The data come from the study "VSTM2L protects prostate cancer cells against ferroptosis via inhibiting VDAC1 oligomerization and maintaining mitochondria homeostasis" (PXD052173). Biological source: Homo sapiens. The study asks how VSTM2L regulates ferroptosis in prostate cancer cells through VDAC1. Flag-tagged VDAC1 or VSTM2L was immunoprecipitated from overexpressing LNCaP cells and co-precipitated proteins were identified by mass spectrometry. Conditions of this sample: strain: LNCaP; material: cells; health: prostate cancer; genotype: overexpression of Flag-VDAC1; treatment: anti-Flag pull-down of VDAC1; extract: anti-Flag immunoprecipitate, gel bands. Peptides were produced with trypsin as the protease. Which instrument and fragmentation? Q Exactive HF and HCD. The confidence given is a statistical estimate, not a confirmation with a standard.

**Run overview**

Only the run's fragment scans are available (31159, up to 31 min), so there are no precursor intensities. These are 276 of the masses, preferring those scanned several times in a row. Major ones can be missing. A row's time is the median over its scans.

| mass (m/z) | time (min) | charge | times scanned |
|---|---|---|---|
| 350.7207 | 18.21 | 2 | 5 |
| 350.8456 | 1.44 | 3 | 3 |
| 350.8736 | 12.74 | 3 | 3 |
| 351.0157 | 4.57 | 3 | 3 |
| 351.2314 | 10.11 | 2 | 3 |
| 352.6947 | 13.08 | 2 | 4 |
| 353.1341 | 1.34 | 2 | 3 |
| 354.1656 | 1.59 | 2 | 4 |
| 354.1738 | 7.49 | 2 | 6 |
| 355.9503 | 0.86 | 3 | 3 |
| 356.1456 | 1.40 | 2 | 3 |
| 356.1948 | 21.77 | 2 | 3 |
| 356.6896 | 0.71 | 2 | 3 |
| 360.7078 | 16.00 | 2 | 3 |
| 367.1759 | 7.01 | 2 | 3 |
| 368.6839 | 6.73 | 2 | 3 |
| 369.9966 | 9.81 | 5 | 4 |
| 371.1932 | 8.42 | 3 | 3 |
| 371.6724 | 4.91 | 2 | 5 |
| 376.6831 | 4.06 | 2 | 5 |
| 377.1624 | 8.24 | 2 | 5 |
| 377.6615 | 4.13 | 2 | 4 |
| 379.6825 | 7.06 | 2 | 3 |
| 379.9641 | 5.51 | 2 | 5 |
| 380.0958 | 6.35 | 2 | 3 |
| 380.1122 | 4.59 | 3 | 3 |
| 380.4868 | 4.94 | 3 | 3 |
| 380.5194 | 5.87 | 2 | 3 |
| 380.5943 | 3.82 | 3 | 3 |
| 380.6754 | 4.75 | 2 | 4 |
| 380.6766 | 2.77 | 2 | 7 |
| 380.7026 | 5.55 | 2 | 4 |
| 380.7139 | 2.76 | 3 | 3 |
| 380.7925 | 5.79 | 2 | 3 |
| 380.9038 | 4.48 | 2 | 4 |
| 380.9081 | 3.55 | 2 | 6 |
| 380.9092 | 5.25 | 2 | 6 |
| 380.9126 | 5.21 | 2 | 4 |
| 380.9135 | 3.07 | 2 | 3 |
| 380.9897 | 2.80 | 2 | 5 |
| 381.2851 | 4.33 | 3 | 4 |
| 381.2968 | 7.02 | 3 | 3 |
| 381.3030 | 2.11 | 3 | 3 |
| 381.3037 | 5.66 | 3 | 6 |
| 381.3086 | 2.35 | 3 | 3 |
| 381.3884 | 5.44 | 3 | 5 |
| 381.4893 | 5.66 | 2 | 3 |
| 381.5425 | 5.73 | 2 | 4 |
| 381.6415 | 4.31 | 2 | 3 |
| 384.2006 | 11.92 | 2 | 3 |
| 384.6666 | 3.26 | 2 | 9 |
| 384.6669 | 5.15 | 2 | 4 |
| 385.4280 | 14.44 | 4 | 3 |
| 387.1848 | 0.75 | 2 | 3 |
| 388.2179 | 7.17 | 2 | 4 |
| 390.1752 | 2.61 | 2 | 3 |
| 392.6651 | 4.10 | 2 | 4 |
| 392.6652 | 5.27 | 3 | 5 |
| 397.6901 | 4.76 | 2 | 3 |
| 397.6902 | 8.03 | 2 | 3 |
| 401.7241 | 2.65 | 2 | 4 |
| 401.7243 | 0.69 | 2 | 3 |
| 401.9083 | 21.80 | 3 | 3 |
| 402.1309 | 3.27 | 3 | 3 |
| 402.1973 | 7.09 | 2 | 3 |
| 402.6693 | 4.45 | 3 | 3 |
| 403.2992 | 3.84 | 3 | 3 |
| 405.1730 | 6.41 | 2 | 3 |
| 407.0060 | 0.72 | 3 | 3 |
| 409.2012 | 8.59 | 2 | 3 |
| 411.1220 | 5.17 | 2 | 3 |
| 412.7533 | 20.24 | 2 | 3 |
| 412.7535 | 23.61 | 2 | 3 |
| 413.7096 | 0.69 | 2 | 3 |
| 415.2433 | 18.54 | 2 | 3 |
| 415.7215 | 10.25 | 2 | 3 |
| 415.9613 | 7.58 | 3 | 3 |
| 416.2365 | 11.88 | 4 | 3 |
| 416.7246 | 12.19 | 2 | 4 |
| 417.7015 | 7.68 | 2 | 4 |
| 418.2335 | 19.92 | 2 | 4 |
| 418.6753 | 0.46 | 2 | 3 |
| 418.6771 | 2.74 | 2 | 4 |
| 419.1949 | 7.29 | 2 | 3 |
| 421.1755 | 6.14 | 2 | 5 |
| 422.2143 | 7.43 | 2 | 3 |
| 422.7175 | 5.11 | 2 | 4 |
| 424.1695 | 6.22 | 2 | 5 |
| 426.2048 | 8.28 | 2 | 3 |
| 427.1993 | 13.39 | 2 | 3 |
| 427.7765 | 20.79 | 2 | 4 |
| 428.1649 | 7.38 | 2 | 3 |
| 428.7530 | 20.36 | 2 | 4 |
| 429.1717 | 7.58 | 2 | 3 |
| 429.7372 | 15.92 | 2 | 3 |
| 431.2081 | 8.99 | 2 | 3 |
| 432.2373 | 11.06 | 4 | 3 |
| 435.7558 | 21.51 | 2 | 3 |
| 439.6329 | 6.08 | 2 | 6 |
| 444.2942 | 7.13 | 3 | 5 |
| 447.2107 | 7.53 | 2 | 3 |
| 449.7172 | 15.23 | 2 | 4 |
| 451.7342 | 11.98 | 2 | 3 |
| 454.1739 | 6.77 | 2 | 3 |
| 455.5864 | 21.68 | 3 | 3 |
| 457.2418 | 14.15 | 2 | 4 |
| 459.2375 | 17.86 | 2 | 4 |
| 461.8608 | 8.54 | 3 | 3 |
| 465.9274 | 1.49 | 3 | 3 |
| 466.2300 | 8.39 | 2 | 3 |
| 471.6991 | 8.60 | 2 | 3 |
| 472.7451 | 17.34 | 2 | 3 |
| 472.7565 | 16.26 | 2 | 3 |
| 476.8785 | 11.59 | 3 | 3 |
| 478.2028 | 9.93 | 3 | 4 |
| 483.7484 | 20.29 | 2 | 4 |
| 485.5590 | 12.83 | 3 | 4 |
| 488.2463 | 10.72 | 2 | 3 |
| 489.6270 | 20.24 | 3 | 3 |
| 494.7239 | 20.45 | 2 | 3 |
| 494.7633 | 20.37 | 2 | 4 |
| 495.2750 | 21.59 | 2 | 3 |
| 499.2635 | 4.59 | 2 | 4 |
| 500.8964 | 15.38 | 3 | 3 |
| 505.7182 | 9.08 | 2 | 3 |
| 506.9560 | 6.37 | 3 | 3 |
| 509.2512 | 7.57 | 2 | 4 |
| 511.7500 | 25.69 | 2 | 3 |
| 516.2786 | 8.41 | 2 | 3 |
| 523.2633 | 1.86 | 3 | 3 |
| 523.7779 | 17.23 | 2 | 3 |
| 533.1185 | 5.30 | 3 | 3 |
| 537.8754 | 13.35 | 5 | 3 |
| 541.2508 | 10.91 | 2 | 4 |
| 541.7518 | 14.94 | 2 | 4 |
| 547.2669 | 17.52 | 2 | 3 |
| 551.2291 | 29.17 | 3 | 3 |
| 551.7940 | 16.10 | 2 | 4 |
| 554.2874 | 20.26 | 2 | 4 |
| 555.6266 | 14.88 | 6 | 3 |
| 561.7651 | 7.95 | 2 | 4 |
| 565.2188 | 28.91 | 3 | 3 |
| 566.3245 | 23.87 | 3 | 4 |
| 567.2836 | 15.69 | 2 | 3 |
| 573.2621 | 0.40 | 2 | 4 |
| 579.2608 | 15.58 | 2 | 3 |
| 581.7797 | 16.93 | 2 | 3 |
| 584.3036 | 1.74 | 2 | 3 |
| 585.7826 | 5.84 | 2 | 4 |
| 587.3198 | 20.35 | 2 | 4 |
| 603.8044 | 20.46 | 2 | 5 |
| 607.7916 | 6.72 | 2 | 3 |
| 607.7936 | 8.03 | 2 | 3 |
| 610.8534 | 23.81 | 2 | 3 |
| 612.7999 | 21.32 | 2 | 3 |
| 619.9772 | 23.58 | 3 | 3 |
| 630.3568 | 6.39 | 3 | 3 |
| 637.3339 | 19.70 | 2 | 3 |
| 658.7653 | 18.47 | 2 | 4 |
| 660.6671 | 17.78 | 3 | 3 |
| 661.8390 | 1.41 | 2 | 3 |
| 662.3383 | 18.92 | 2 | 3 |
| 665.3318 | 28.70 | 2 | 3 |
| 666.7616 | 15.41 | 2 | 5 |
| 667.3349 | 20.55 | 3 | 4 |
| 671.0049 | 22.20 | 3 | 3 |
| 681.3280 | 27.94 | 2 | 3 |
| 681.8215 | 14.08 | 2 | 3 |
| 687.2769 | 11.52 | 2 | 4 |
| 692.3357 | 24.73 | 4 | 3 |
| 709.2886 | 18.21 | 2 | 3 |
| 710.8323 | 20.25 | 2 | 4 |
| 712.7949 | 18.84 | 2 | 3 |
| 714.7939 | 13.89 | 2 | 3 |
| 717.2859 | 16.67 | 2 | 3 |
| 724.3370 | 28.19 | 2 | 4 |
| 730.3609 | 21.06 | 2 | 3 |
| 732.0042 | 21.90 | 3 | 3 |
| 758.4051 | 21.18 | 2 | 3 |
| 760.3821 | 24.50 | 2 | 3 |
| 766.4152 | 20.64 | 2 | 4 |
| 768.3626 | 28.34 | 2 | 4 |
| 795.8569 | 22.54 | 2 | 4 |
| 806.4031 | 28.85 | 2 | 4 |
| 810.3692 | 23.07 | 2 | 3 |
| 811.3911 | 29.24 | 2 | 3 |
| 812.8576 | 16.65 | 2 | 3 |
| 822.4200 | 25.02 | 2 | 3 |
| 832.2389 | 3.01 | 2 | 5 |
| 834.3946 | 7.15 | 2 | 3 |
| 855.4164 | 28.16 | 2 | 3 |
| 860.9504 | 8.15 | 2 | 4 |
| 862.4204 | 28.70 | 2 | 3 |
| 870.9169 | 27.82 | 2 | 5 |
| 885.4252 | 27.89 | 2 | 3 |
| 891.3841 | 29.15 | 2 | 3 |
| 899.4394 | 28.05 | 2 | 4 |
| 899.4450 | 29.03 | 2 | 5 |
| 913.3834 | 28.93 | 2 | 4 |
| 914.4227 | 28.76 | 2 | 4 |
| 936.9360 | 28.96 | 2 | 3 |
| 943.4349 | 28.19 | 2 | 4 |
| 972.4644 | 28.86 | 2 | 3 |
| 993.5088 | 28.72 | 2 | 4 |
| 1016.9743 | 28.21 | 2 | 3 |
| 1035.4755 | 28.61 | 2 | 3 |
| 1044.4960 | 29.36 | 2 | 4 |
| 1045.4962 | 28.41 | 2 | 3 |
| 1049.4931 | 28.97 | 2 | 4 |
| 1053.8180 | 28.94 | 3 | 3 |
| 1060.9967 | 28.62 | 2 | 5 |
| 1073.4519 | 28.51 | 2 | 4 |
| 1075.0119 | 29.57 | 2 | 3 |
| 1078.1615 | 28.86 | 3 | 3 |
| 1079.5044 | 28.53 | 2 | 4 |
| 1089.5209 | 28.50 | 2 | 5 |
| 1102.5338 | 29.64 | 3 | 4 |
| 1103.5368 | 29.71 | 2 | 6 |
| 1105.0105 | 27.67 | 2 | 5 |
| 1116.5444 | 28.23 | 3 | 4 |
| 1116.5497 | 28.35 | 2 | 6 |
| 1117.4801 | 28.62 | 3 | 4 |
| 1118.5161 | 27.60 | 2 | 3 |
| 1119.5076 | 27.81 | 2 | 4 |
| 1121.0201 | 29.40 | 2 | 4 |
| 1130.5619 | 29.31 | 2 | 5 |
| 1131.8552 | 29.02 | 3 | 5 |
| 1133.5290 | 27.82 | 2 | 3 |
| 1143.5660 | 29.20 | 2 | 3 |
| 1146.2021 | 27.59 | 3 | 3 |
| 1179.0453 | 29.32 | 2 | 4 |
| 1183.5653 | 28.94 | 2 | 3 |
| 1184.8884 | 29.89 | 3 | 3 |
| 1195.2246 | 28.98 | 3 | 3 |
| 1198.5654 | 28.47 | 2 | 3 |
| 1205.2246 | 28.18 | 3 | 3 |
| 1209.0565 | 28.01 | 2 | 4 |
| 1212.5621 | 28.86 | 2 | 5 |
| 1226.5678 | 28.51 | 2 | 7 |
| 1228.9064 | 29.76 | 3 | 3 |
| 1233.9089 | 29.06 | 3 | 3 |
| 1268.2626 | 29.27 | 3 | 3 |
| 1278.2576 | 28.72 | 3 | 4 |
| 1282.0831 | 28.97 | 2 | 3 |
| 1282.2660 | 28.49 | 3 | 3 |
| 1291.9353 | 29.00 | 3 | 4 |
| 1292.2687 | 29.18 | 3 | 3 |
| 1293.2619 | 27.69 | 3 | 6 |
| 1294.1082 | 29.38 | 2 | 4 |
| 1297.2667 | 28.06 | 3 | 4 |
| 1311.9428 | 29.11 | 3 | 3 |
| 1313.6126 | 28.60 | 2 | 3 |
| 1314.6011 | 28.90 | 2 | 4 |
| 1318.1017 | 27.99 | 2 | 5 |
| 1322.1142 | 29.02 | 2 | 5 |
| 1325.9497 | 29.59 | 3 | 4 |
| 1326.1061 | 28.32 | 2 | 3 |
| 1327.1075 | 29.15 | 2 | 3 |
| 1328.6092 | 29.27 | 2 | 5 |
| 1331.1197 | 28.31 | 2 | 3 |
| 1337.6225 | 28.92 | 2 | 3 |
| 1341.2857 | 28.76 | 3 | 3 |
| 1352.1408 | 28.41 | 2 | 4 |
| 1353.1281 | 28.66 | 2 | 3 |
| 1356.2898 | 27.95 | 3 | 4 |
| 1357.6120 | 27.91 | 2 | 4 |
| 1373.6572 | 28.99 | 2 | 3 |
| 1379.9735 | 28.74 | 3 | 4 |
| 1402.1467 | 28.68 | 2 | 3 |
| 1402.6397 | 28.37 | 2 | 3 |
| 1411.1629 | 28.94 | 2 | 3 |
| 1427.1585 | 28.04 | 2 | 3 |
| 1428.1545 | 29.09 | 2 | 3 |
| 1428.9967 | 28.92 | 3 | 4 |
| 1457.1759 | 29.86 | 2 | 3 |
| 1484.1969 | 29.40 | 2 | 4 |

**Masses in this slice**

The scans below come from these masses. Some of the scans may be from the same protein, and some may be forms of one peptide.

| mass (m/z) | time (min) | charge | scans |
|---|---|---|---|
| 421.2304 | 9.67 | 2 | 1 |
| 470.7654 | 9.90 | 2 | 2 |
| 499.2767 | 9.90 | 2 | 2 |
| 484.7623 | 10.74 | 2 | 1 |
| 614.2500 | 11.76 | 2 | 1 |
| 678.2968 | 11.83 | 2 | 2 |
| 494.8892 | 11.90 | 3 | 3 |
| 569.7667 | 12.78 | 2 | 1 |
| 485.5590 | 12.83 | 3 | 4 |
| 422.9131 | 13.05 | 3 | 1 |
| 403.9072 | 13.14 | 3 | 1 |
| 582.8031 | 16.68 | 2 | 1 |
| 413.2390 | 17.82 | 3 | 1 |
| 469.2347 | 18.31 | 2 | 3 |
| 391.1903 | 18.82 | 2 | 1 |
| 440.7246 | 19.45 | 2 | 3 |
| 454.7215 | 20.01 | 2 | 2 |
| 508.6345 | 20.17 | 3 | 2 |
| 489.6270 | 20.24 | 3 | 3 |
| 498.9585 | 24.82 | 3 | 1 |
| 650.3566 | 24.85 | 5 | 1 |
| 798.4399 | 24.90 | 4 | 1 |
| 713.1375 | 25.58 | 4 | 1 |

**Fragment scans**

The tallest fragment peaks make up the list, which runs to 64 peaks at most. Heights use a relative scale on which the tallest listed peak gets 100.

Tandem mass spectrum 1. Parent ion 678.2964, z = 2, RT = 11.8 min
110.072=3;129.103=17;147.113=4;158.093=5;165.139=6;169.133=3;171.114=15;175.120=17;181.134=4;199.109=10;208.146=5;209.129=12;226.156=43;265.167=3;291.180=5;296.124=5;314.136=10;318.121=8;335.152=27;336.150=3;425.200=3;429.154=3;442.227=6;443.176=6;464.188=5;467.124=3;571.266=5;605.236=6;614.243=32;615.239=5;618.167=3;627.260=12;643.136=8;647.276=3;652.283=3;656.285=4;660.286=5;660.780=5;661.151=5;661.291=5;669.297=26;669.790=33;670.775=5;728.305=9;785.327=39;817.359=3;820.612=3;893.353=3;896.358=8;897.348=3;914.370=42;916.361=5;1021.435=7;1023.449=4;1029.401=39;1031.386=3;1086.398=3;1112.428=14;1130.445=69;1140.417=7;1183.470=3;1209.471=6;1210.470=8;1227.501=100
Labelled peaks: 175.120 is y1 +R; 335.152 is y2 +C[Carbamidomethyl]; 464.188 is y3 +E; 627.260 is y4 +Y; 728.305 is y5 +T; 785.327 is y6 +G; 914.370 is y7 +E; 1029.401 is y8 +D; 1130.445 is y9 +T; 1227.501 is y10 +P; 614.243 is y10(2+); 226.156 is b2 +KP; 442.227 is b4 +TD; 571.266 is b5 +E; 1021.435 is b9; 158.093 is y1-NH3; 318.121 is y2-NH3; 896.358 is y7-H2O; 897.348 is y7-NH3; 1112.428 is y9-H2O; 1209.471 is y10-H2O; 1210.470 is y10-NH3; 605.236 is y10-H2O(2+); 208.146 is b2-H2O; 209.129 is b2-NH3; 425.200 is b4-NH3; 669.297 is prec-H2O(2+); 669.790 is prec-NH3(2+); 171.114 is internal-PT-CO; 199.109 is internal-PT; 296.124 is internal-PTD-H2O; 314.136 is internal-PTD; 443.176 is internal-PTDE
Peptide candidates:
- KPTDEGTYEC[Carbamidomethyl]R [99%]

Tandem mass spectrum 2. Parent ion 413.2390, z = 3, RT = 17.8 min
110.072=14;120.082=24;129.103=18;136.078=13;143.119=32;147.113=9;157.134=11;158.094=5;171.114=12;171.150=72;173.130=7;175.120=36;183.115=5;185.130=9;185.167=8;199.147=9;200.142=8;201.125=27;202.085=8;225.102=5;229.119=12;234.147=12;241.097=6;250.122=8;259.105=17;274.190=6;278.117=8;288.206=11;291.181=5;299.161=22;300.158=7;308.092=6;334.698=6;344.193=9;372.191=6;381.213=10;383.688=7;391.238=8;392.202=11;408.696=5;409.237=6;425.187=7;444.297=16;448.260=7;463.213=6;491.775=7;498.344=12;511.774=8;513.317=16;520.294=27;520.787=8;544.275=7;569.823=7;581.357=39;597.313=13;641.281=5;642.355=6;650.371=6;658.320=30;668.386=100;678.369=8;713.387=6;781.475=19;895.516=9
Labelled peaks: 175.120 is y1 +R; 288.206 is y2 +L; 444.297 is y3 +K[Formyl]; 581.357 is y4 +H; 291.181 is y4(2+); 668.386 is y5 +S; 334.698 is y5(2+); 781.475 is y6 +I; 391.238 is y6(2+); 895.516 is y7 +N; 448.260 is y7(2+); 491.775 is y8(2+) +S; 520.294 is y9(2+) +G; 569.823 is y10(2+) +V; 199.147 is b2 +VV; 158.094 is y1-NH3; 650.371 is y5-H2O; 511.774 is y9-NH3(2+); 171.150 is a2; 173.130 is internal-IS-CO; 183.115 is internal-IS-H2O; 201.125 is internal-IS; 202.085 is internal-SN; 225.102 is internal-SH; 259.105 is internal-GSN; 372.191 is internal-GSNI; 110.072 is imm. H
Peptide candidates:
- VVGSNISHK[Formyl]LR [90%]

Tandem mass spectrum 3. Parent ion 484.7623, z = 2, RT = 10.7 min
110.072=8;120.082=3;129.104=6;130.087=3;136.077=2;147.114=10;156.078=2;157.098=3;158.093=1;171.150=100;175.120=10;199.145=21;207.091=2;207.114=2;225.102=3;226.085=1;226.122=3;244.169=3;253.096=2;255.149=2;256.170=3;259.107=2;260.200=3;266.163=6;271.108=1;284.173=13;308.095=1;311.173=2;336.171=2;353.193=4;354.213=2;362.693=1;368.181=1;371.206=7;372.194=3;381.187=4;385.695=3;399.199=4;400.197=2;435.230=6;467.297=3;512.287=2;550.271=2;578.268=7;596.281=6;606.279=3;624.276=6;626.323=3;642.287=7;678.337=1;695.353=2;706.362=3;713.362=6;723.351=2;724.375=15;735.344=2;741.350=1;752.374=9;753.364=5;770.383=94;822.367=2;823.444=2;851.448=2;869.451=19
Relative to scan 2, this peptide measures about 269.19 Da lighter. Shared peaks include that scan's b2. Shifted by that mass, divided by the ion's charge: that scan's y5 to 399.199 (y3 here), y6 to 512.287 (y4 here), y7 to 626.323 (y5 here), y9(2+) to 385.695 (y7(2+) here), y10(2+) to 435.230 (y8(2+) here).
Labelled peaks: 147.114 is y1 +K; 284.173 is y2 +H; 399.199 is y3 +S[Formyl]; 512.287 is y4 +I; 626.323 is y5 +N; 713.362 is y6 +S; 770.383 is y7 +G; 385.695 is y7(2+); 869.451 is y8 +V; 435.230 is y8(2+); 199.145 is b2 +VV; 256.170 is b3 +G; 129.104 is y1-H2O; 130.087 is y1-NH3; 266.163 is y2-H2O; 381.187 is y3-H2O; 695.353 is y6-H2O; 752.374 is y7-H2O; 753.364 is y7-NH3; 851.448 is y8-H2O; 171.150 is a2; 157.098 is internal-VG; 253.096 is internal-S[Formyl]H; 259.107 is internal-GSN; 110.072 is imm. H
Peptide candidates:
- VVGSNIS[Formyl]HK [85%]

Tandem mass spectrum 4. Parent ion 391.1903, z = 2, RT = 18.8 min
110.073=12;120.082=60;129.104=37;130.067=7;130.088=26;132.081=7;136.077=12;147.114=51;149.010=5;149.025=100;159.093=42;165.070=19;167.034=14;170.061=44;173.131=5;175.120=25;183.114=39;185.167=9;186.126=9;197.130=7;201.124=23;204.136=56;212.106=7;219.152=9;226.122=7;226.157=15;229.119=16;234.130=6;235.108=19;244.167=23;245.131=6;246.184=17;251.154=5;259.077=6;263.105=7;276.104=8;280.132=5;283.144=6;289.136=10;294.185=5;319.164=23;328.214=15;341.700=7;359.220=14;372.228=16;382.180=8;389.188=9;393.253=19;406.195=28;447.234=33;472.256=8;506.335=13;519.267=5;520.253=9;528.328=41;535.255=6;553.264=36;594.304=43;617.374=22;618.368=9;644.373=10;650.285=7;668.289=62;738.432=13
Labelled peaks: 147.114 is y1 +K; 204.136 is y2 +G; 319.164 is y3 +D; 406.195 is y4 +S; 553.264 is y5 +F; 668.289 is y6 +D; 229.119 is b2 +ID; 129.104 is y1-H2O; 130.088 is y1-NH3; 186.126 is y2-H2O; 535.255 is y5-H2O; 650.285 is y6-H2O; 201.124 is a2; 382.180 is prec-H2O(2+); 120.082 is imm. F
Peptide candidates:
- IDFSDGK [99%]

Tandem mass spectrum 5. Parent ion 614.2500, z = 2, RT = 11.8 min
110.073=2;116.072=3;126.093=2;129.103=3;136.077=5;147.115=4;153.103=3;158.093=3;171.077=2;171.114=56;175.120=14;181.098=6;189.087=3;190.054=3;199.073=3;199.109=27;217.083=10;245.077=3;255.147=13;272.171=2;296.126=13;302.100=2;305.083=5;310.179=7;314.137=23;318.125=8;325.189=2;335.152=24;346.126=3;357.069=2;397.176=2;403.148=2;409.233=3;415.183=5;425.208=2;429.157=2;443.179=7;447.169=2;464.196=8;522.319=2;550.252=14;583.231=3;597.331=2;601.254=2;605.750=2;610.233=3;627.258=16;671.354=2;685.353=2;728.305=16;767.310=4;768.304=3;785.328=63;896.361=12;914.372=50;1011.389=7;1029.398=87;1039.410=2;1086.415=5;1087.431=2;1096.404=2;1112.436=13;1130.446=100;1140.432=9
Compared with scan 1, the neutral mass is about 128.09 Da lighter. The peaks in common include that scan's y2, y3, y4, y5, y6, y7, y8 and y9. Shifted by that mass: that scan's b4 to 314.137 (b3 here), b5 to 443.179 (b4 here).
Labelled peaks: 175.120 is y1 +R; 335.152 is y2 +C[Carbamidomethyl]; 464.196 is y3 +E; 627.258 is y4 +Y; 728.305 is y5 +T; 785.328 is y6 +G; 914.372 is y7 +E; 1029.398 is y8 +D; 1130.446 is y9 +T; 199.109 is b2 +PT; 314.137 is b3 +D; 443.179 is b4 +E; 601.254 is b6 +GT; 158.093 is y1-NH3; 318.125 is y2-NH3; 447.169 is y3-NH3; 610.233 is y4-NH3; 768.304 is y6-NH3; 896.361 is y7-H2O; 1011.389 is y8-H2O; 1112.436 is y9-H2O; 181.098 is b2-H2O; 296.126 is b3-H2O; 171.114 is a2; 415.183 is a4; 189.087 is internal-TD-CO; 199.073 is internal-TD-H2O; 217.083 is internal-TD; 245.077 is internal-DE; 302.100 is internal-DEG; 346.126 is internal-TDE; 403.148 is internal-TDEG; 136.077 is imm. Y
Peptide candidates:
- PTDEGTYEC[Carbamidomethyl]R [99%]

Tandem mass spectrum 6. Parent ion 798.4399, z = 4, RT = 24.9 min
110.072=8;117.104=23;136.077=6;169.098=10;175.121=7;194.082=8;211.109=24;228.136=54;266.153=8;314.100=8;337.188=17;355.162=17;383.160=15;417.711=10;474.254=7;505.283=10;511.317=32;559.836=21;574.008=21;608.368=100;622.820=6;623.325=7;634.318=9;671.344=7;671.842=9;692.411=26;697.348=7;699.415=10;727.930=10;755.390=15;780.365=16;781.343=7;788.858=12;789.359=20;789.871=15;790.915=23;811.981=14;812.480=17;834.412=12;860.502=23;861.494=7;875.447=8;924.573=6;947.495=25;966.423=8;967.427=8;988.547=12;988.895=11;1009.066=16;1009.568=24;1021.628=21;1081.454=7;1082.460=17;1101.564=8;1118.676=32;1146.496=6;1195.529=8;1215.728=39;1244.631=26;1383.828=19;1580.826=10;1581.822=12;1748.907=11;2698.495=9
Labelled peaks: 175.121 is y1 +R; 699.415 is y6; 924.573 is y8 +PK; 1021.628 is y9 +P; 511.317 is y9(2+); 1118.676 is y10 +P; 559.836 is y10(2+); 1215.728 is y11 +P; 608.368 is y11(2+); 1383.828 is y13 +PA; 692.411 is y13(2+); 727.930 is y14(2+) +A; 811.981 is y16(2+) +PA; 860.502 is y17(2+) +P; 574.008 is y17(3+); 1009.066 is y20(2+) +PEA; 988.547 is y29(3+); 228.136 is b2 +VQ; 211.109 is b2-NH3; 169.098 is internal-AP; 266.153 is internal-APP; 337.188 is internal-APPA; 505.283 is internal-PPAAPA; 110.072 is imm. H; 812.480 is y16(2+) 13C; 1009.568 is y20(2+) 13C
Peptide candidates:
- VQPGENSVLHLPEAPPAAPAPPPPKPGKELR [90%]

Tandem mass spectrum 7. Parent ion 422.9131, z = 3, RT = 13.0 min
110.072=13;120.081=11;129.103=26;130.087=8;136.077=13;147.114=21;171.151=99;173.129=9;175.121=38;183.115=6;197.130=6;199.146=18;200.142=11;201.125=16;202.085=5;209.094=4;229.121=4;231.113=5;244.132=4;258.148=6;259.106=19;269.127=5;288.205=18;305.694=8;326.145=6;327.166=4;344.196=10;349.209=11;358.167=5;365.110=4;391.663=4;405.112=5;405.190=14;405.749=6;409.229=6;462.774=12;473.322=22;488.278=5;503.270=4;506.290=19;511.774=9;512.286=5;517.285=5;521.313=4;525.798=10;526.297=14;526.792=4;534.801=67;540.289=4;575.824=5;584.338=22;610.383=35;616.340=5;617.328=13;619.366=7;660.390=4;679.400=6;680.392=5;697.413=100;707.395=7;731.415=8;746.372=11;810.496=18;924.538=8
Against scan 2, this peptide measures about 29.02 Da heavier. Recurring here: scan 2's b2, y1 and y2. Moved by the same mass, divided by the ion's charge: scan 2's y3 to 473.322, y4 to 610.383, y4(2+) to 305.694, y5 to 697.413, y5(2+) to 349.209.
Labelled peaks: 175.121 is y1 +R; 288.205 is y2 +L; 473.322 is y3 +K[Carbamidomethyl]; 610.383 is y4 +H; 305.694 is y4(2+); 697.413 is y5 +S; 349.209 is y5(2+); 810.496 is y6 +I; 405.749 is y6(2+); 924.538 is y7 +N; 462.774 is y7(2+); 506.290 is y8(2+) +S; 534.801 is y9(2+) +G; 584.338 is y10(2+) +V; 199.146 is b2 +VV; 679.400 is y5-H2O; 680.392 is y5-NH3; 525.798 is y9-H2O(2+); 575.824 is y10-NH3(2+); 171.151 is a2; 173.129 is internal-IS-CO; 183.115 is internal-IS-H2O; 201.125 is internal-IS; 202.085 is internal-SN; 244.132 is internal-VGS; 259.106 is internal-GSN; 110.072 is imm. H
Peptide candidates:
- VVGSNISHK[Carbamidomethyl]LR [85%]
- VVGSNISH[Carbamidomethyl]KLR [5%]
Same sequence; the site is what is uncertain.

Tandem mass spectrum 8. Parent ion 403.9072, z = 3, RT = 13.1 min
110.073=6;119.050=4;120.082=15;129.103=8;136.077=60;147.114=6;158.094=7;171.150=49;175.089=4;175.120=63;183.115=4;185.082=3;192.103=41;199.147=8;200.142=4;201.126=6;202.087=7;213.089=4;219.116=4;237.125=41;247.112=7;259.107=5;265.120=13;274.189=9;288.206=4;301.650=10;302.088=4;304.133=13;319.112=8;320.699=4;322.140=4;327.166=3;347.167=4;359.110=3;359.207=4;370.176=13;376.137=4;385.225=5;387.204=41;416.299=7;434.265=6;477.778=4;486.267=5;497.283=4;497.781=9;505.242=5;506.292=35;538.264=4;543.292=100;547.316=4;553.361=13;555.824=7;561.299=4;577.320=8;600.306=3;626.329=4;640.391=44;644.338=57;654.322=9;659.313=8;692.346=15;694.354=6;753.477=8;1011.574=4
Against scan 7, the neutral mass is about 57.02 Da lighter. Shared peaks include that scan's b2, y1 and y2. Shifted by that mass, divided by the ion's charge: that scan's y3 to 416.299, y4 to 553.361, y5 to 640.391, y5(2+) to 320.699, y6 to 753.477.
Labelled peaks: 175.120 is y1 +R; 288.206 is y2 +L; 416.299 is y3 +K; 553.361 is y4 +H; 640.391 is y5 +S; 320.699 is y5(2+); 753.477 is y6 +I; 434.265 is y7(2+) +N; 477.778 is y8(2+) +S; 1011.574 is y9 +G; 506.292 is y9(2+); 555.824 is y10(2+) +V; 199.147 is b2 +VV; 158.094 is y1-NH3; 200.142 is y3-NH3(2+); 497.283 is y9-H2O(2+); 497.781 is y9-NH3(2+); 547.316 is y10-NH3(2+); 171.150 is a2; 259.107 is internal-GSN; 110.073 is imm. H
Peptide candidates:
- VVGSNISHKLR [99%]
Another precursor seems to contribute: YTGVPDR, charge 2, m/z 404.20; its peaks: 265.120 is b2; 322.140 is b3; 486.267 is y4; 543.292 is y5; 644.338 is y6

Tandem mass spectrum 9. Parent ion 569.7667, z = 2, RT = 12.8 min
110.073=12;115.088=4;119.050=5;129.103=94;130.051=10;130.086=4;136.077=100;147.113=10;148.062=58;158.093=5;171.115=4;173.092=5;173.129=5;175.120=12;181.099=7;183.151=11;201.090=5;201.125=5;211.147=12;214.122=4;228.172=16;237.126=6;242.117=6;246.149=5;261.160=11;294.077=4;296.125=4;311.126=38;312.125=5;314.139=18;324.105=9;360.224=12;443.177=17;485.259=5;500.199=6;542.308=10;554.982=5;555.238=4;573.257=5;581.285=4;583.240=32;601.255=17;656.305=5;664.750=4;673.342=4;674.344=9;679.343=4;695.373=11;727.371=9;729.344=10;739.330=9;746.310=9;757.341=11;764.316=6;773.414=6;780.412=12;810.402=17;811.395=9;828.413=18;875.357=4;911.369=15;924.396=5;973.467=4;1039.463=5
Labelled peaks: 148.062 is y1 +E; 311.126 is y2 +Y; 911.369 is y8; 1039.463 is y9 +K; 228.172 is b2 +VK; 727.371 is b7; 828.413 is b8 +T; 130.051 is y1-H2O; 211.147 is b2-NH3; 810.402 is b8-H2O; 811.395 is b8-NH3; 973.467 is b9-H2O; 296.125 is internal-PTD-H2O; 314.139 is internal-PTD; 443.177 is internal-PTDE; 500.199 is internal-PTDEG; 136.077 is imm. Y
Peptide candidates:
- VKPTDEGTYE [99%]

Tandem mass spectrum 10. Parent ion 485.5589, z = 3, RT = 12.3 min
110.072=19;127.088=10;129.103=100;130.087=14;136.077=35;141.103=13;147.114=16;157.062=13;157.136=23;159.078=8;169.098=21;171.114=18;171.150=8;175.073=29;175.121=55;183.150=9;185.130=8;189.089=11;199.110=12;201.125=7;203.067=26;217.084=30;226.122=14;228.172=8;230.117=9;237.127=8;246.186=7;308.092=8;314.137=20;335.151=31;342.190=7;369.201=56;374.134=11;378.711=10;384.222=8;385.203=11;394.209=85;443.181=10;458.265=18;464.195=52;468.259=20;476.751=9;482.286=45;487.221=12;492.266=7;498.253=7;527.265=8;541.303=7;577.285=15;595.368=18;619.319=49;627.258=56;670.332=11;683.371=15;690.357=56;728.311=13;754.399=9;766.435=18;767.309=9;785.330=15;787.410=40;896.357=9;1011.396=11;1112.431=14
Against scan 1, the neutral mass is about 99.08 Da heavier. Shared peaks include that scan's y1, y2, y3, y4, y5 and y6. Shifted by that mass: that scan's b4 to 541.303 (b5 here), b5 to 670.332 (b6 here).
Labelled peaks: 175.121 is y1 +R; 335.151 is y2 +C[Carbamidomethyl]; 464.195 is y3 +E; 627.258 is y4 +Y; 314.137 is y4(2+); 728.311 is y5 +T; 785.330 is y6 +G; 228.172 is b2 +VK; 541.303 is b5 +PTD; 670.332 is b6 +E; 767.309 is y6-H2O; 896.357 is y7-H2O; 1011.396 is y8-H2O; 1112.431 is y9-H2O; 443.181 is internal-PTDE; 136.077 is imm. Y
Peptide candidates:
- VKPTDEGTYEC[Carbamidomethyl]R [99%]
Another precursor seems to contribute: SDGNLIGHR, charge 2, m/z 484.75; its peaks: 203.067 is b2; 369.201 is y3; 374.134 is b4; 482.286 is y4; 487.221 is b5; 595.368 is y5; 766.435 is y7

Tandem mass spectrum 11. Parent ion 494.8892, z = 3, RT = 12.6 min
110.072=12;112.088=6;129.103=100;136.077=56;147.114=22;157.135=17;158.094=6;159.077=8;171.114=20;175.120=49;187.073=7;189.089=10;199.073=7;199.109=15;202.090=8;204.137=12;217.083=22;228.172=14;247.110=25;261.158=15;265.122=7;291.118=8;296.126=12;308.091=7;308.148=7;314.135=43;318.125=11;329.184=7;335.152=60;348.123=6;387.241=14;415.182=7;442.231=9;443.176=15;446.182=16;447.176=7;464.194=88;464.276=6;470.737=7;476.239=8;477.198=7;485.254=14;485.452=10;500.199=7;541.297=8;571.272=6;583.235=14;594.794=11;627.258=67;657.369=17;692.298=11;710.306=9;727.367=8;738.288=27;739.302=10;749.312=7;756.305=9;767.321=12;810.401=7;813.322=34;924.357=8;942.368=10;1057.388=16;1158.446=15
Compared with scan 10, this peptide measures about 27.99 Da heavier. Recurring here: that scan's b2, b5, y1, y2, y3, y4 and y4(2+). Moved by the same mass: that scan's y5 to 756.305, y6 to 813.322.
Labelled peaks: 175.120 is y1 +R; 335.152 is y2 +C[Carbamidomethyl]; 464.194 is y3 +E; 627.258 is y4 +Y; 314.135 is y4(2+); 756.305 is y5 +T[Formyl]; 813.322 is y6 +G; 942.368 is y7 +E; 1057.388 is y8 +D; 1158.446 is y9 +T; 692.298 is y11(2+) +KP; 228.172 is b2 +VK; 541.297 is b5 +PTD; 727.367 is b7 +EG; 158.094 is y1-NH3; 318.125 is y2-NH3; 446.182 is y3-H2O; 447.176 is y3-NH3; 738.288 is y5-H2O; 924.357 is y7-H2O; 159.077 is internal-EG-CO; 171.114 is internal-PT-CO; 187.073 is internal-EG; 189.089 is internal-TD-CO; 199.073 is internal-TD-H2O; 199.109 is internal-PT; 217.083 is internal-TD; 442.231 is internal-KPTD; 500.199 is internal-PTDEG; 112.088 is imm. R-NH3; 136.077 is imm. Y
Peptide candidates:
- VKPTDEGT[Formyl]YEC[Carbamidomethyl]R [90%]

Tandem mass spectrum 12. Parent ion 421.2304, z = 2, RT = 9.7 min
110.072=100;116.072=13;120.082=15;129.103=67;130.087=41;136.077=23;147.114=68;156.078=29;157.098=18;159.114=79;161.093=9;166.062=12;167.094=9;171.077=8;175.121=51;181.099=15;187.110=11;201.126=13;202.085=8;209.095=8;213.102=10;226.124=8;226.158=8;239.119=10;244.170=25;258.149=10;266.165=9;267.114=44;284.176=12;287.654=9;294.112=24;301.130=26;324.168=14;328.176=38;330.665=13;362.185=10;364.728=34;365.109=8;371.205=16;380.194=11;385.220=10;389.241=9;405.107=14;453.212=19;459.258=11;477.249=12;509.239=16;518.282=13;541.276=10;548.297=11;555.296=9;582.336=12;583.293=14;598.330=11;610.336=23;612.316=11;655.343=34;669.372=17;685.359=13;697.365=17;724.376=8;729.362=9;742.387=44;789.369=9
Relative to scan 3, this peptide measures about 127.06 Da lighter. Shared peaks include scan 3's y1 and y2. Shifted by that mass: scan 3's y8 to 742.387 (y7 here).
Labelled peaks: 147.114 is y1 +K; 284.176 is y2 +H; 371.205 is y3 +S; 598.330 is y5 +NI; 685.359 is y6 +S; 742.387 is y7 +G; 157.098 is b2 +VG; 130.087 is y1-NH3; 724.376 is y7-H2O; 129.103 is a2; 110.072 is imm. H
Peptide candidates:
- VGSNISHK [99%]

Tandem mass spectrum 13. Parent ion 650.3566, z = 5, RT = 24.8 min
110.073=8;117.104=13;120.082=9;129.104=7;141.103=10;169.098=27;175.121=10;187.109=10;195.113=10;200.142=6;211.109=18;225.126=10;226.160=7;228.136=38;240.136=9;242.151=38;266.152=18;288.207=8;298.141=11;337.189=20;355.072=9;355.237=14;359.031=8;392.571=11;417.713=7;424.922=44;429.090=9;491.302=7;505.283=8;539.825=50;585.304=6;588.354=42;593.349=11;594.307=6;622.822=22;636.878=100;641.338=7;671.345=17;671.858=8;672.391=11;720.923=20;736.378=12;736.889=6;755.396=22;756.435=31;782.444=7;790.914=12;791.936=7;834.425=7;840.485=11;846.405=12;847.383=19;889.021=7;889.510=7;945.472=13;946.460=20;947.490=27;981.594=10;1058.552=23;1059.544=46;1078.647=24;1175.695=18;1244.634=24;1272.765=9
Labelled peaks: 175.121 is y1 +R; 288.207 is y2 +L; 756.435 is y6; 981.594 is y8 +PK; 491.302 is y8(2+); 1078.647 is y9 +P; 539.825 is y9(2+); 1175.695 is y10 +P; 588.354 is y10(2+); 392.571 is y10(3+); 1272.765 is y11 +P; 636.878 is y11(2+); 424.922 is y11(3+); 672.391 is y12(2+) +A; 720.923 is y13(2+) +P; 840.485 is y16(2+) +PAA; 889.021 is y17(2+) +P; 228.136 is b2 +VQ; 736.378 is b14(2+); 211.109 is b2-NH3; 200.142 is a2; 141.103 is internal-AP-CO; 169.098 is internal-AP; 187.109 is internal-SV; 195.113 is internal-PP; 240.136 is internal-PAA; 266.152 is internal-APP; 298.141 is internal-PEA; 337.189 is internal-APPA; 505.283 is internal-PPAAPA; 110.073 is imm. H
Peptide candidates:
- VQPGENSVLHLPEAPPAAPAPPPPKPGKE[Carbamidomethyl]LR [25%]
- VQPGENSVLHLPEAPPAAPAPPPPKPGK[Carbamidomethyl]ELR [15%]
Same sequence; the site is what is uncertain.

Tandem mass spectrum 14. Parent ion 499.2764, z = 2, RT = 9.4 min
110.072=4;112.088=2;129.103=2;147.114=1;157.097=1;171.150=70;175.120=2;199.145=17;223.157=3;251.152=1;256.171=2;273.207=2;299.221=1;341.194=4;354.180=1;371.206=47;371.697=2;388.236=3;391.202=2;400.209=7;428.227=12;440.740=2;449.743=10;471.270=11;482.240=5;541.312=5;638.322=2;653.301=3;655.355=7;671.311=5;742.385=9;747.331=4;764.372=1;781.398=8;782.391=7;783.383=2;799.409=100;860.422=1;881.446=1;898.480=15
Relative to scan 3, this peptide measures about 29.03 Da heavier. Recurring here: that scan's b2 and y1. Shifted by that mass: scan 3's y3 to 428.227, y4 to 541.312, y5 to 655.355, y6 to 742.385, y7 to 799.409.
Labelled peaks: 147.114 is y1 +K; 341.194 is y2 +H[Carbamidomethyl]; 428.227 is y3 +S; 541.312 is y4 +I; 655.355 is y5 +N; 742.385 is y6 +S; 371.697 is y6(2+); 799.409 is y7 +G; 400.209 is y7(2+); 898.480 is y8 +V; 449.743 is y8(2+); 199.145 is b2 +VV; 129.103 is y1-H2O; 781.398 is y7-H2O; 391.202 is y7-H2O(2+); 881.446 is y8-NH3; 440.740 is y8-H2O(2+); 171.150 is a2; 157.097 is internal-VG; 110.072 is imm. H
Peptide candidates:
- VVGSNISH[Carbamidomethyl]K [90%]

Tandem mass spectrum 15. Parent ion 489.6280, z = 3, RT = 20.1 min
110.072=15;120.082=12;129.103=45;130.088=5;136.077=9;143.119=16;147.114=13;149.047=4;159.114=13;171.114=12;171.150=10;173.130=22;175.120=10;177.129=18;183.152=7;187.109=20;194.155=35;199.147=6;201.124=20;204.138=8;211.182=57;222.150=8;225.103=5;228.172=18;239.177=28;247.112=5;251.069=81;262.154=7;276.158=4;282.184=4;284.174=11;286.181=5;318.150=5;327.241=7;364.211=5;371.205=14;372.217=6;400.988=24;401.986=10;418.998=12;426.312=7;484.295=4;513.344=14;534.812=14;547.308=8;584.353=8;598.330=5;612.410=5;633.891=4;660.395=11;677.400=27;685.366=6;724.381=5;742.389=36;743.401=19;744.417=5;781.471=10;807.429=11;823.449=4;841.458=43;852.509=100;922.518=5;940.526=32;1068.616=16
Against scan 12, the neutral mass is about 625.42 Da heavier. The peaks in common include that scan's y1, y2, y3, y5, y6 and y7.
Labelled peaks: 147.114 is y1 +K; 284.174 is y2 +H; 371.205 is y3 +S; 484.295 is y4 +I; 598.330 is y5 +N; 685.366 is y6 +S; 742.389 is y7 +G; 841.458 is y8 +V; 940.526 is y9 +V; 1068.616 is y10 +K; 534.812 is y10(2+); 584.353 is y11(2+) +V; 633.891 is y12(2+) +V; 677.400 is y13(2+) +S; 201.124 is b2 +IS; 129.103 is y1-H2O; 130.088 is y1-NH3; 724.381 is y7-H2O; 823.449 is y8-H2O; 922.518 is y9-H2O; 282.184 is b3-H2O; 852.509 is b9-NH3; 173.130 is a2; 159.114 is internal-SV-CO; 171.150 is internal-VV-CO; 187.109 is internal-SV; 199.147 is internal-VV; 228.172 is internal-VK; 327.241 is internal-VVK; 426.312 is internal-VVKV; 110.072 is imm. H
Peptide candidates:
- ISVVKVVGSNISHK [99%]

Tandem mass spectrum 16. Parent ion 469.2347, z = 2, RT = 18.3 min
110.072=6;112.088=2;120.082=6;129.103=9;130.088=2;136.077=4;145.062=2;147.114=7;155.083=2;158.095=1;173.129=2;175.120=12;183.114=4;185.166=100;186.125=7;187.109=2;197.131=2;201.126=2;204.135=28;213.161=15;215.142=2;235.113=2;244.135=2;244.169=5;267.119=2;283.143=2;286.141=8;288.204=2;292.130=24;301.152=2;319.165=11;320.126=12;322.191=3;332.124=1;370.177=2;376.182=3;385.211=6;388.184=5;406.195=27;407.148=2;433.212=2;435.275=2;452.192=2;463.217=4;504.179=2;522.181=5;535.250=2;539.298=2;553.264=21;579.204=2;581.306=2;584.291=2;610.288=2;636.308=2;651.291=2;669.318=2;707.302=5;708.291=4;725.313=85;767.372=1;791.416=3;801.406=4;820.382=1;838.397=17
Against scan 4, this peptide measures about 156.09 Da heavier. Recurring here: that scan's y1, y2, y3, y4 and y5. Shifted by that mass: scan 4's b2 to 385.211 (b3 here).
Labelled peaks: 147.114 is y1 +K; 204.135 is y2 +G; 319.165 is y3 +D; 406.195 is y4 +S; 553.264 is y5 +F; 725.313 is y6 +D[Carbamidomethyl]; 838.397 is y7 +I; 213.161 is b2 +VI; 385.211 is b3 +D[Carbamidomethyl]; 129.103 is y1-H2O; 130.088 is y1-NH3; 186.125 is y2-H2O; 187.109 is y2-NH3; 301.152 is y3-H2O; 388.184 is y4-H2O; 535.250 is y5-H2O; 707.302 is y6-H2O; 708.291 is y6-NH3; 820.382 is y7-H2O; 185.166 is a2; 286.141 is internal-ID[Carbamidomethyl]; 292.130 is internal-D[Carbamidomethyl]F-CO; 320.126 is internal-D[Carbamidomethyl]F; 433.212 is internal-ID[Carbamidomethyl]F; 120.082 is imm. F
Peptide candidates:
- VID[Carbamidomethyl]FSDGK [75%]

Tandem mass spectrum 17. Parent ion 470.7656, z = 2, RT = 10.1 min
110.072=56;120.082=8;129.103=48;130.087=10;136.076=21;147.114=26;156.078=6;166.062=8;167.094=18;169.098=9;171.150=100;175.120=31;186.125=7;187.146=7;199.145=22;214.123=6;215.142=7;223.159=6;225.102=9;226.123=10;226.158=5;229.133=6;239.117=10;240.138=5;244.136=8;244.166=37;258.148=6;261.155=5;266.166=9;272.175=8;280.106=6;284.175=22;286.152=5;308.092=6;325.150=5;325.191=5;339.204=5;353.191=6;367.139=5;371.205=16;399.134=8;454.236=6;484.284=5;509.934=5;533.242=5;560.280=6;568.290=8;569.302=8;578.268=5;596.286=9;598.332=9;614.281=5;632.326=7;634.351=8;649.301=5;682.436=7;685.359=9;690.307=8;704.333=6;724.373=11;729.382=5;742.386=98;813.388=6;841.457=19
Relative to scan 14, the neutral mass is about 57.02 Da lighter. Shared peaks include scan 14's b2 and y1. Moved by the same mass: scan 14's y2 to 284.175, y3 to 371.205, y4 to 484.284, y5 to 598.332, y6 to 685.359.
Labelled peaks: 147.114 is y1 +K; 284.175 is y2 +H; 371.205 is y3 +S; 484.284 is y4 +I; 598.332 is y5 +N; 685.359 is y6 +S; 742.386 is y7 +G; 841.457 is y8 +V; 199.145 is b2 +VV; 129.103 is y1-H2O; 130.087 is y1-NH3; 353.191 is y3-H2O; 724.373 is y7-H2O; 325.191 is b4-H2O; 171.150 is a2; 110.072 is imm. H
Peptide candidates:
- VVGSNISHK [99%]

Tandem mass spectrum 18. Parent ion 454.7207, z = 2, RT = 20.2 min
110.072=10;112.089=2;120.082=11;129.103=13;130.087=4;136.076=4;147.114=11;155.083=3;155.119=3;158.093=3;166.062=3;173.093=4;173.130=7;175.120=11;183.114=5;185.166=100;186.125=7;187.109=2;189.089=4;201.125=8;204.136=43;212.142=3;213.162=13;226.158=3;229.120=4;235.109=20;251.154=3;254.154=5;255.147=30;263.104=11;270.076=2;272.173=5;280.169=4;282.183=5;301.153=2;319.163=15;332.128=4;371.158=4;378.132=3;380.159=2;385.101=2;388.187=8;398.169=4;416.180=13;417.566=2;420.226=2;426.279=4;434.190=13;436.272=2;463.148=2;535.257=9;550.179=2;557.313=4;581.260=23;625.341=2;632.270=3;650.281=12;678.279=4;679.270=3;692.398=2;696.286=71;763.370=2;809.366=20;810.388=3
Against scan 4, the neutral mass is about 127.06 Da heavier. The peaks in common include scan 4's y1, y2 and y3.
Labelled peaks: 147.114 is y1 +K; 204.136 is y2 +G; 319.163 is y3 +D; 434.190 is y4 +S[Formyl]; 581.260 is y5 +F; 696.286 is y6 +D; 809.366 is y7 +I; 213.162 is b2 +VI; 129.103 is y1-H2O; 130.087 is y1-NH3; 186.125 is y2-H2O; 187.109 is y2-NH3; 301.153 is y3-H2O; 416.180 is y4-H2O; 678.279 is y6-H2O; 185.166 is a2; 201.125 is internal-ID-CO; 229.120 is internal-ID; 235.109 is internal-DF-CO; 263.104 is internal-DF; 378.132 is internal-DFS[Formyl]; 120.082 is imm. F
Peptide candidates:
- VIDFS[Formyl]DGK [90%]

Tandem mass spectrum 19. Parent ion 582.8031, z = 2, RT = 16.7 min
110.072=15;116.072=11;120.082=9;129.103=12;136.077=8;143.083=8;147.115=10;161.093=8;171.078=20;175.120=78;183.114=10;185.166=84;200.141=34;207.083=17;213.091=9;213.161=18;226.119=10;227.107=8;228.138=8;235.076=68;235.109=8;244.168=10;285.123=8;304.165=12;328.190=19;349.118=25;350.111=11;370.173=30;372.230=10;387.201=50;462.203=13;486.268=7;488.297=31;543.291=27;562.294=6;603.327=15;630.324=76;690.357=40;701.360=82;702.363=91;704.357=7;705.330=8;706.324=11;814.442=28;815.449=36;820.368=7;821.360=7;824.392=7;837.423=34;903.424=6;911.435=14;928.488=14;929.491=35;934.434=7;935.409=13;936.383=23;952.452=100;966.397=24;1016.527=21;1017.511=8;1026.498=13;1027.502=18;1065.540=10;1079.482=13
Against scan 18, the neutral mass is about 256.16 Da heavier. Shared peaks include that scan's b2. Moved by the same mass: that scan's y4 to 690.357 (y6 here), y5 to 837.423 (y7 here), y6 to 952.452 (y8 here), y7 to 1065.540 (y9 here).
Labelled peaks: 175.120 is y1 +R; 488.297 is y4 +GK[Carbamidomethyl]A; 603.327 is y5 +D; 690.357 is y6 +S; 837.423 is y7 +F; 952.452 is y8 +D; 1065.540 is y9 +I; 213.161 is b2 +VI; 328.190 is b3 +D; 562.294 is b5 +FS; 934.434 is y8-H2O; 185.166 is a2; 120.082 is imm. F
Peptide candidates:
- VIDFSDGK[Carbamidomethyl]AR [70%]

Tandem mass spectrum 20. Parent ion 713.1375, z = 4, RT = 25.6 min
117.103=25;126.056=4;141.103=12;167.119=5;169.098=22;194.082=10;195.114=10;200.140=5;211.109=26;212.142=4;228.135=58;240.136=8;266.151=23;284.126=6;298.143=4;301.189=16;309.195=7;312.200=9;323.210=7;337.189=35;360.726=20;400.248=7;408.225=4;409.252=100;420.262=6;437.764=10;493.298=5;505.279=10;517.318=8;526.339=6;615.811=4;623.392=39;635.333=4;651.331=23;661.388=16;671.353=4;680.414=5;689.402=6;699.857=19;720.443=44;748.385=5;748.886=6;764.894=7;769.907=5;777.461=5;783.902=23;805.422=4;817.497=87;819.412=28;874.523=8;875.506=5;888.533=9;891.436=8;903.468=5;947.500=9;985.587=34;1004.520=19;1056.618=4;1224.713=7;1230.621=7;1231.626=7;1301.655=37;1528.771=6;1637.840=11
Labelled peaks: 301.189 is y3 +PGK; 526.339 is y5 +PK; 623.392 is y6 +P; 312.200 is y6(2+); 720.443 is y7 +P; 360.726 is y7(2+); 817.497 is y8 +P; 409.252 is y8(2+); 888.533 is y9 +A; 985.587 is y10 +P; 493.298 is y10(2+); 1056.618 is y11 +A; 1224.713 is y13 +PA; 661.388 is y14(2+) +P; 228.135 is b2 +VQ; 1528.771 is b14; 764.894 is b14(2+); 211.109 is b2-NH3; 200.140 is a2; 141.103 is internal-AP-CO; 167.119 is internal-PP-CO; 169.098 is internal-AP; 195.114 is internal-PP; 240.136 is internal-PAA; 266.151 is internal-APP; 284.126 is internal-PGE; 298.143 is internal-PEA; 323.210 is internal-PPK; 337.189 is internal-APPA; 408.225 is internal-PAAPA; 420.262 is internal-PPPK; 505.279 is internal-PPAAPA; 517.318 is internal-PPPPK
Peptide candidates:
- VQPGENSVLH[Carbamidomethyl]LPEAPPAAPAPPPPKPGK [15%]
- VQPGENSVLHLPE[Carbamidomethyl]APPAAPAPPPPKPGK [10%]
- VQPGE[Carbamidomethyl]NSVLHLPEAPPAAPAPPPPKPGK [10%]
Same sequence; the site is what is uncertain.

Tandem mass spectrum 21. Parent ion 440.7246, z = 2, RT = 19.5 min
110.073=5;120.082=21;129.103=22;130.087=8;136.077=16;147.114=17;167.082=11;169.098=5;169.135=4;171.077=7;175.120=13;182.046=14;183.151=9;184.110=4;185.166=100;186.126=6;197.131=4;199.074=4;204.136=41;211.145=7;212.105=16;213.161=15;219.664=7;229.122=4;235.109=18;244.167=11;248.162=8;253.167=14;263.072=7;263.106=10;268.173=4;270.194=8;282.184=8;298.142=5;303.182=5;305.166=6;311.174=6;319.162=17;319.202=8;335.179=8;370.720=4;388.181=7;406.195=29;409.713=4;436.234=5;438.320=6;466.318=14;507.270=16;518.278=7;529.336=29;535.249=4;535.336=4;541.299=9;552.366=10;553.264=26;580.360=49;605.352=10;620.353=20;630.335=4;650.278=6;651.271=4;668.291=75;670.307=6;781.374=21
Compared with scan 18, this peptide measures about 27.99 Da lighter. Shared peaks include scan 18's b2, y1, y2 and y3. Shifted by that mass: scan 18's y4 to 406.195, y5 to 553.264, y6 to 668.291, y7 to 781.374.
Labelled peaks: 147.114 is y1 +K; 204.136 is y2 +G; 319.162 is y3 +D; 406.195 is y4 +S; 553.264 is y5 +F; 668.291 is y6 +D; 781.374 is y7 +I; 213.161 is b2 +VI; 129.103 is y1-H2O; 130.087 is y1-NH3; 186.126 is y2-H2O; 388.181 is y4-H2O; 535.249 is y5-H2O; 650.278 is y6-H2O; 651.271 is y6-NH3; 185.166 is a2; 235.109 is internal-FS; 263.106 is internal-DF; 120.082 is imm. F
Peptide candidates:
- VIDFSDGK [99%]
Another precursor seems to contribute: LRPVNPNPLATK, charge 3, m/z 440.60; its peaks: 248.162 is y2; 270.194 is b2; 319.202 is y3; 466.318 is b4; 529.336 is y5; 580.360 is b5

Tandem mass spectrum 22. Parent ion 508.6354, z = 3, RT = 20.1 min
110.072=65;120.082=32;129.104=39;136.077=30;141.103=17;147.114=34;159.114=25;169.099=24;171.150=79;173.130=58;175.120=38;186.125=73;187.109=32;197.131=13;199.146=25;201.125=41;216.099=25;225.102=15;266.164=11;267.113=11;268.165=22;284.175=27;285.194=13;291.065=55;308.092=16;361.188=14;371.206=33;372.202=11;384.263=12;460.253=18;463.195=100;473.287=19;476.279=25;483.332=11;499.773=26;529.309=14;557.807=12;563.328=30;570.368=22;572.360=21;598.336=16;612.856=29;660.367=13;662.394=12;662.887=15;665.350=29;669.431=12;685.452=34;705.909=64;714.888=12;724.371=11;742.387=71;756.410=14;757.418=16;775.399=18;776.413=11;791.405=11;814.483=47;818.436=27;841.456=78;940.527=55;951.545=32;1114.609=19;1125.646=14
Compared with scan 15, the neutral mass is about 57.02 Da heavier. The peaks in common include scan 15's b2, y1, y2, y3, y5, y7, y8 and y9. Moved by the same mass, divided by the ion's charge: scan 15's y10 to 1125.646, y10(2+) to 563.328, y11(2+) to 612.856, y12(2+) to 662.394, y13(2+) to 705.909.
Labelled peaks: 147.114 is y1 +K; 284.175 is y2 +H; 371.206 is y3 +S; 598.336 is y5 +NI; 742.387 is y7 +GS; 841.456 is y8 +V; 940.527 is y9 +V; 1125.646 is y10 +K[Carbamidomethyl]; 563.328 is y10(2+); 612.856 is y11(2+) +V; 662.394 is y12(2+) +V; 705.909 is y13(2+) +S; 201.125 is b2 +IS; 129.104 is y1-H2O; 266.164 is y2-H2O; 724.371 is y7-H2O; 173.130 is a2; 384.263 is internal-VVK[Carbamidomethyl]; 483.332 is internal-VVK[Carbamidomethyl]V; 110.072 is imm. H
Peptide candidates:
- ISVVK[Carbamidomethyl]VVGSNISHK [90%]

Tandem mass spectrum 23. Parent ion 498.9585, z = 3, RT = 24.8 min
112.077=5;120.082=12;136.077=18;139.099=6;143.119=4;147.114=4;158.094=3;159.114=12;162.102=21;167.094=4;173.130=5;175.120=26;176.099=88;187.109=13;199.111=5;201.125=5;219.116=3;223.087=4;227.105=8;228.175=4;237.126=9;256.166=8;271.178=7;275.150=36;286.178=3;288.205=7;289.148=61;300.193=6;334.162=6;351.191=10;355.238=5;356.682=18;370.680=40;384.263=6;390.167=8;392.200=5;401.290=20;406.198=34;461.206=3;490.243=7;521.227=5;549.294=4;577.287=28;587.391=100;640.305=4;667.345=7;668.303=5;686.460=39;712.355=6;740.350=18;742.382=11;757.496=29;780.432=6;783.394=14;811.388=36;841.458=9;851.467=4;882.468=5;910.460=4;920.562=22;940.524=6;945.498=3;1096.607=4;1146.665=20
Labelled peaks: 147.114 is y1 +K; 742.382 is y7; 841.458 is y8 +V; 940.524 is y9 +V; 1096.607 is y10 +K[Formyl]; 201.125 is b2 +IS; 300.193 is b3 +V; 173.130 is a2
Peptide candidates:
- ISVVK[Formyl]VVGSNISHK [35%]

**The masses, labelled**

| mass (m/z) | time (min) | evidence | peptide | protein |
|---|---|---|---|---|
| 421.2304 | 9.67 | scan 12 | VGSNISHK | VSTM2L |
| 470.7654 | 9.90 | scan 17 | VVGSNISHK | VSTM2L |
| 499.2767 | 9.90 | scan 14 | VVGSNISH[Carbamidomethyl]K | VSTM2L |
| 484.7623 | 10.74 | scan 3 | VVGSNIS[Formyl]HK | VSTM2L |
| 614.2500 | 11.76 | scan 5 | PTDEGTYEC[Carbamidomethyl]R | VSTM2L |
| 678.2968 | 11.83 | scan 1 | KPTDEGTYEC[Carbamidomethyl]R | VSTM2L |
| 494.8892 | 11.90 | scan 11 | VKPTDEGT[Formyl]YEC[Carbamidomethyl]R | VSTM2L |
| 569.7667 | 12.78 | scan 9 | VKPTDEGTYE | VSTM2L |
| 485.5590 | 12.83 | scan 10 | VKPTDEGTYEC[Carbamidomethyl]R | VSTM2L |
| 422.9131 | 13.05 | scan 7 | VVGSNISHK[Carbamidomethyl]LR (site uncertain) | VSTM2L |
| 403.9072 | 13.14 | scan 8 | VVGSNISHKLR | VSTM2L |
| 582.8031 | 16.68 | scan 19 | VIDFSDGK[Carbamidomethyl]AR (uncertain) | VSTM2L, if the peptide is right |
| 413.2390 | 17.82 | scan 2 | VVGSNISHK[Formyl]LR | VSTM2L |
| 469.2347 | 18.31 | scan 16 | VID[Carbamidomethyl]FSDGK (uncertain) | VSTM2L, if the peptide is right |
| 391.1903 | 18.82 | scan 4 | IDFSDGK | VSTM2L |
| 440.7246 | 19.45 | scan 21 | VIDFSDGK | VSTM2L |
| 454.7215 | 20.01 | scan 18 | VIDFS[Formyl]DGK | VSTM2L |
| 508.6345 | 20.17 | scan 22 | ISVVK[Carbamidomethyl]VVGSNISHK | VSTM2L |
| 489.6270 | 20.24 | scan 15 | ISVVKVVGSNISHK | VSTM2L |
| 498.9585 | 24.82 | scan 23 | ISVVK[Formyl]VVGSNISHK (only a guess) | VSTM2L, if the peptide is right |
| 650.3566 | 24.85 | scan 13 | VQPGENSVLHLPEAPPAAPAPPPPKPGKE[Carbamidomethyl]LR (only a guess) | VSTM2L, if the peptide is right |
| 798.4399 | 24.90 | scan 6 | VQPGENSVLHLPEAPPAAPAPPPPKPGKELR | VSTM2L |
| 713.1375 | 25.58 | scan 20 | VQPGENSVLH[Carbamidomethyl]LPEAPPAAPAPPPPKPGK (only a guess) | VSTM2L, if the peptide is right |

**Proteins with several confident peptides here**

- Scans 1, 2, 3, 4, 5, 6, 7, 8, 9, 10, 11, 12, 14, 15, 17, 18, 21 and 22: 11 peptides of V-set and transmembrane domain-containing protein 2-like protein (VSTM2L, Q96N03). These scans cover residues 113-128, 132-151 and 163-193 of its 204 residues. Scans 13, 16, 19, 20 and 23 may belong here too.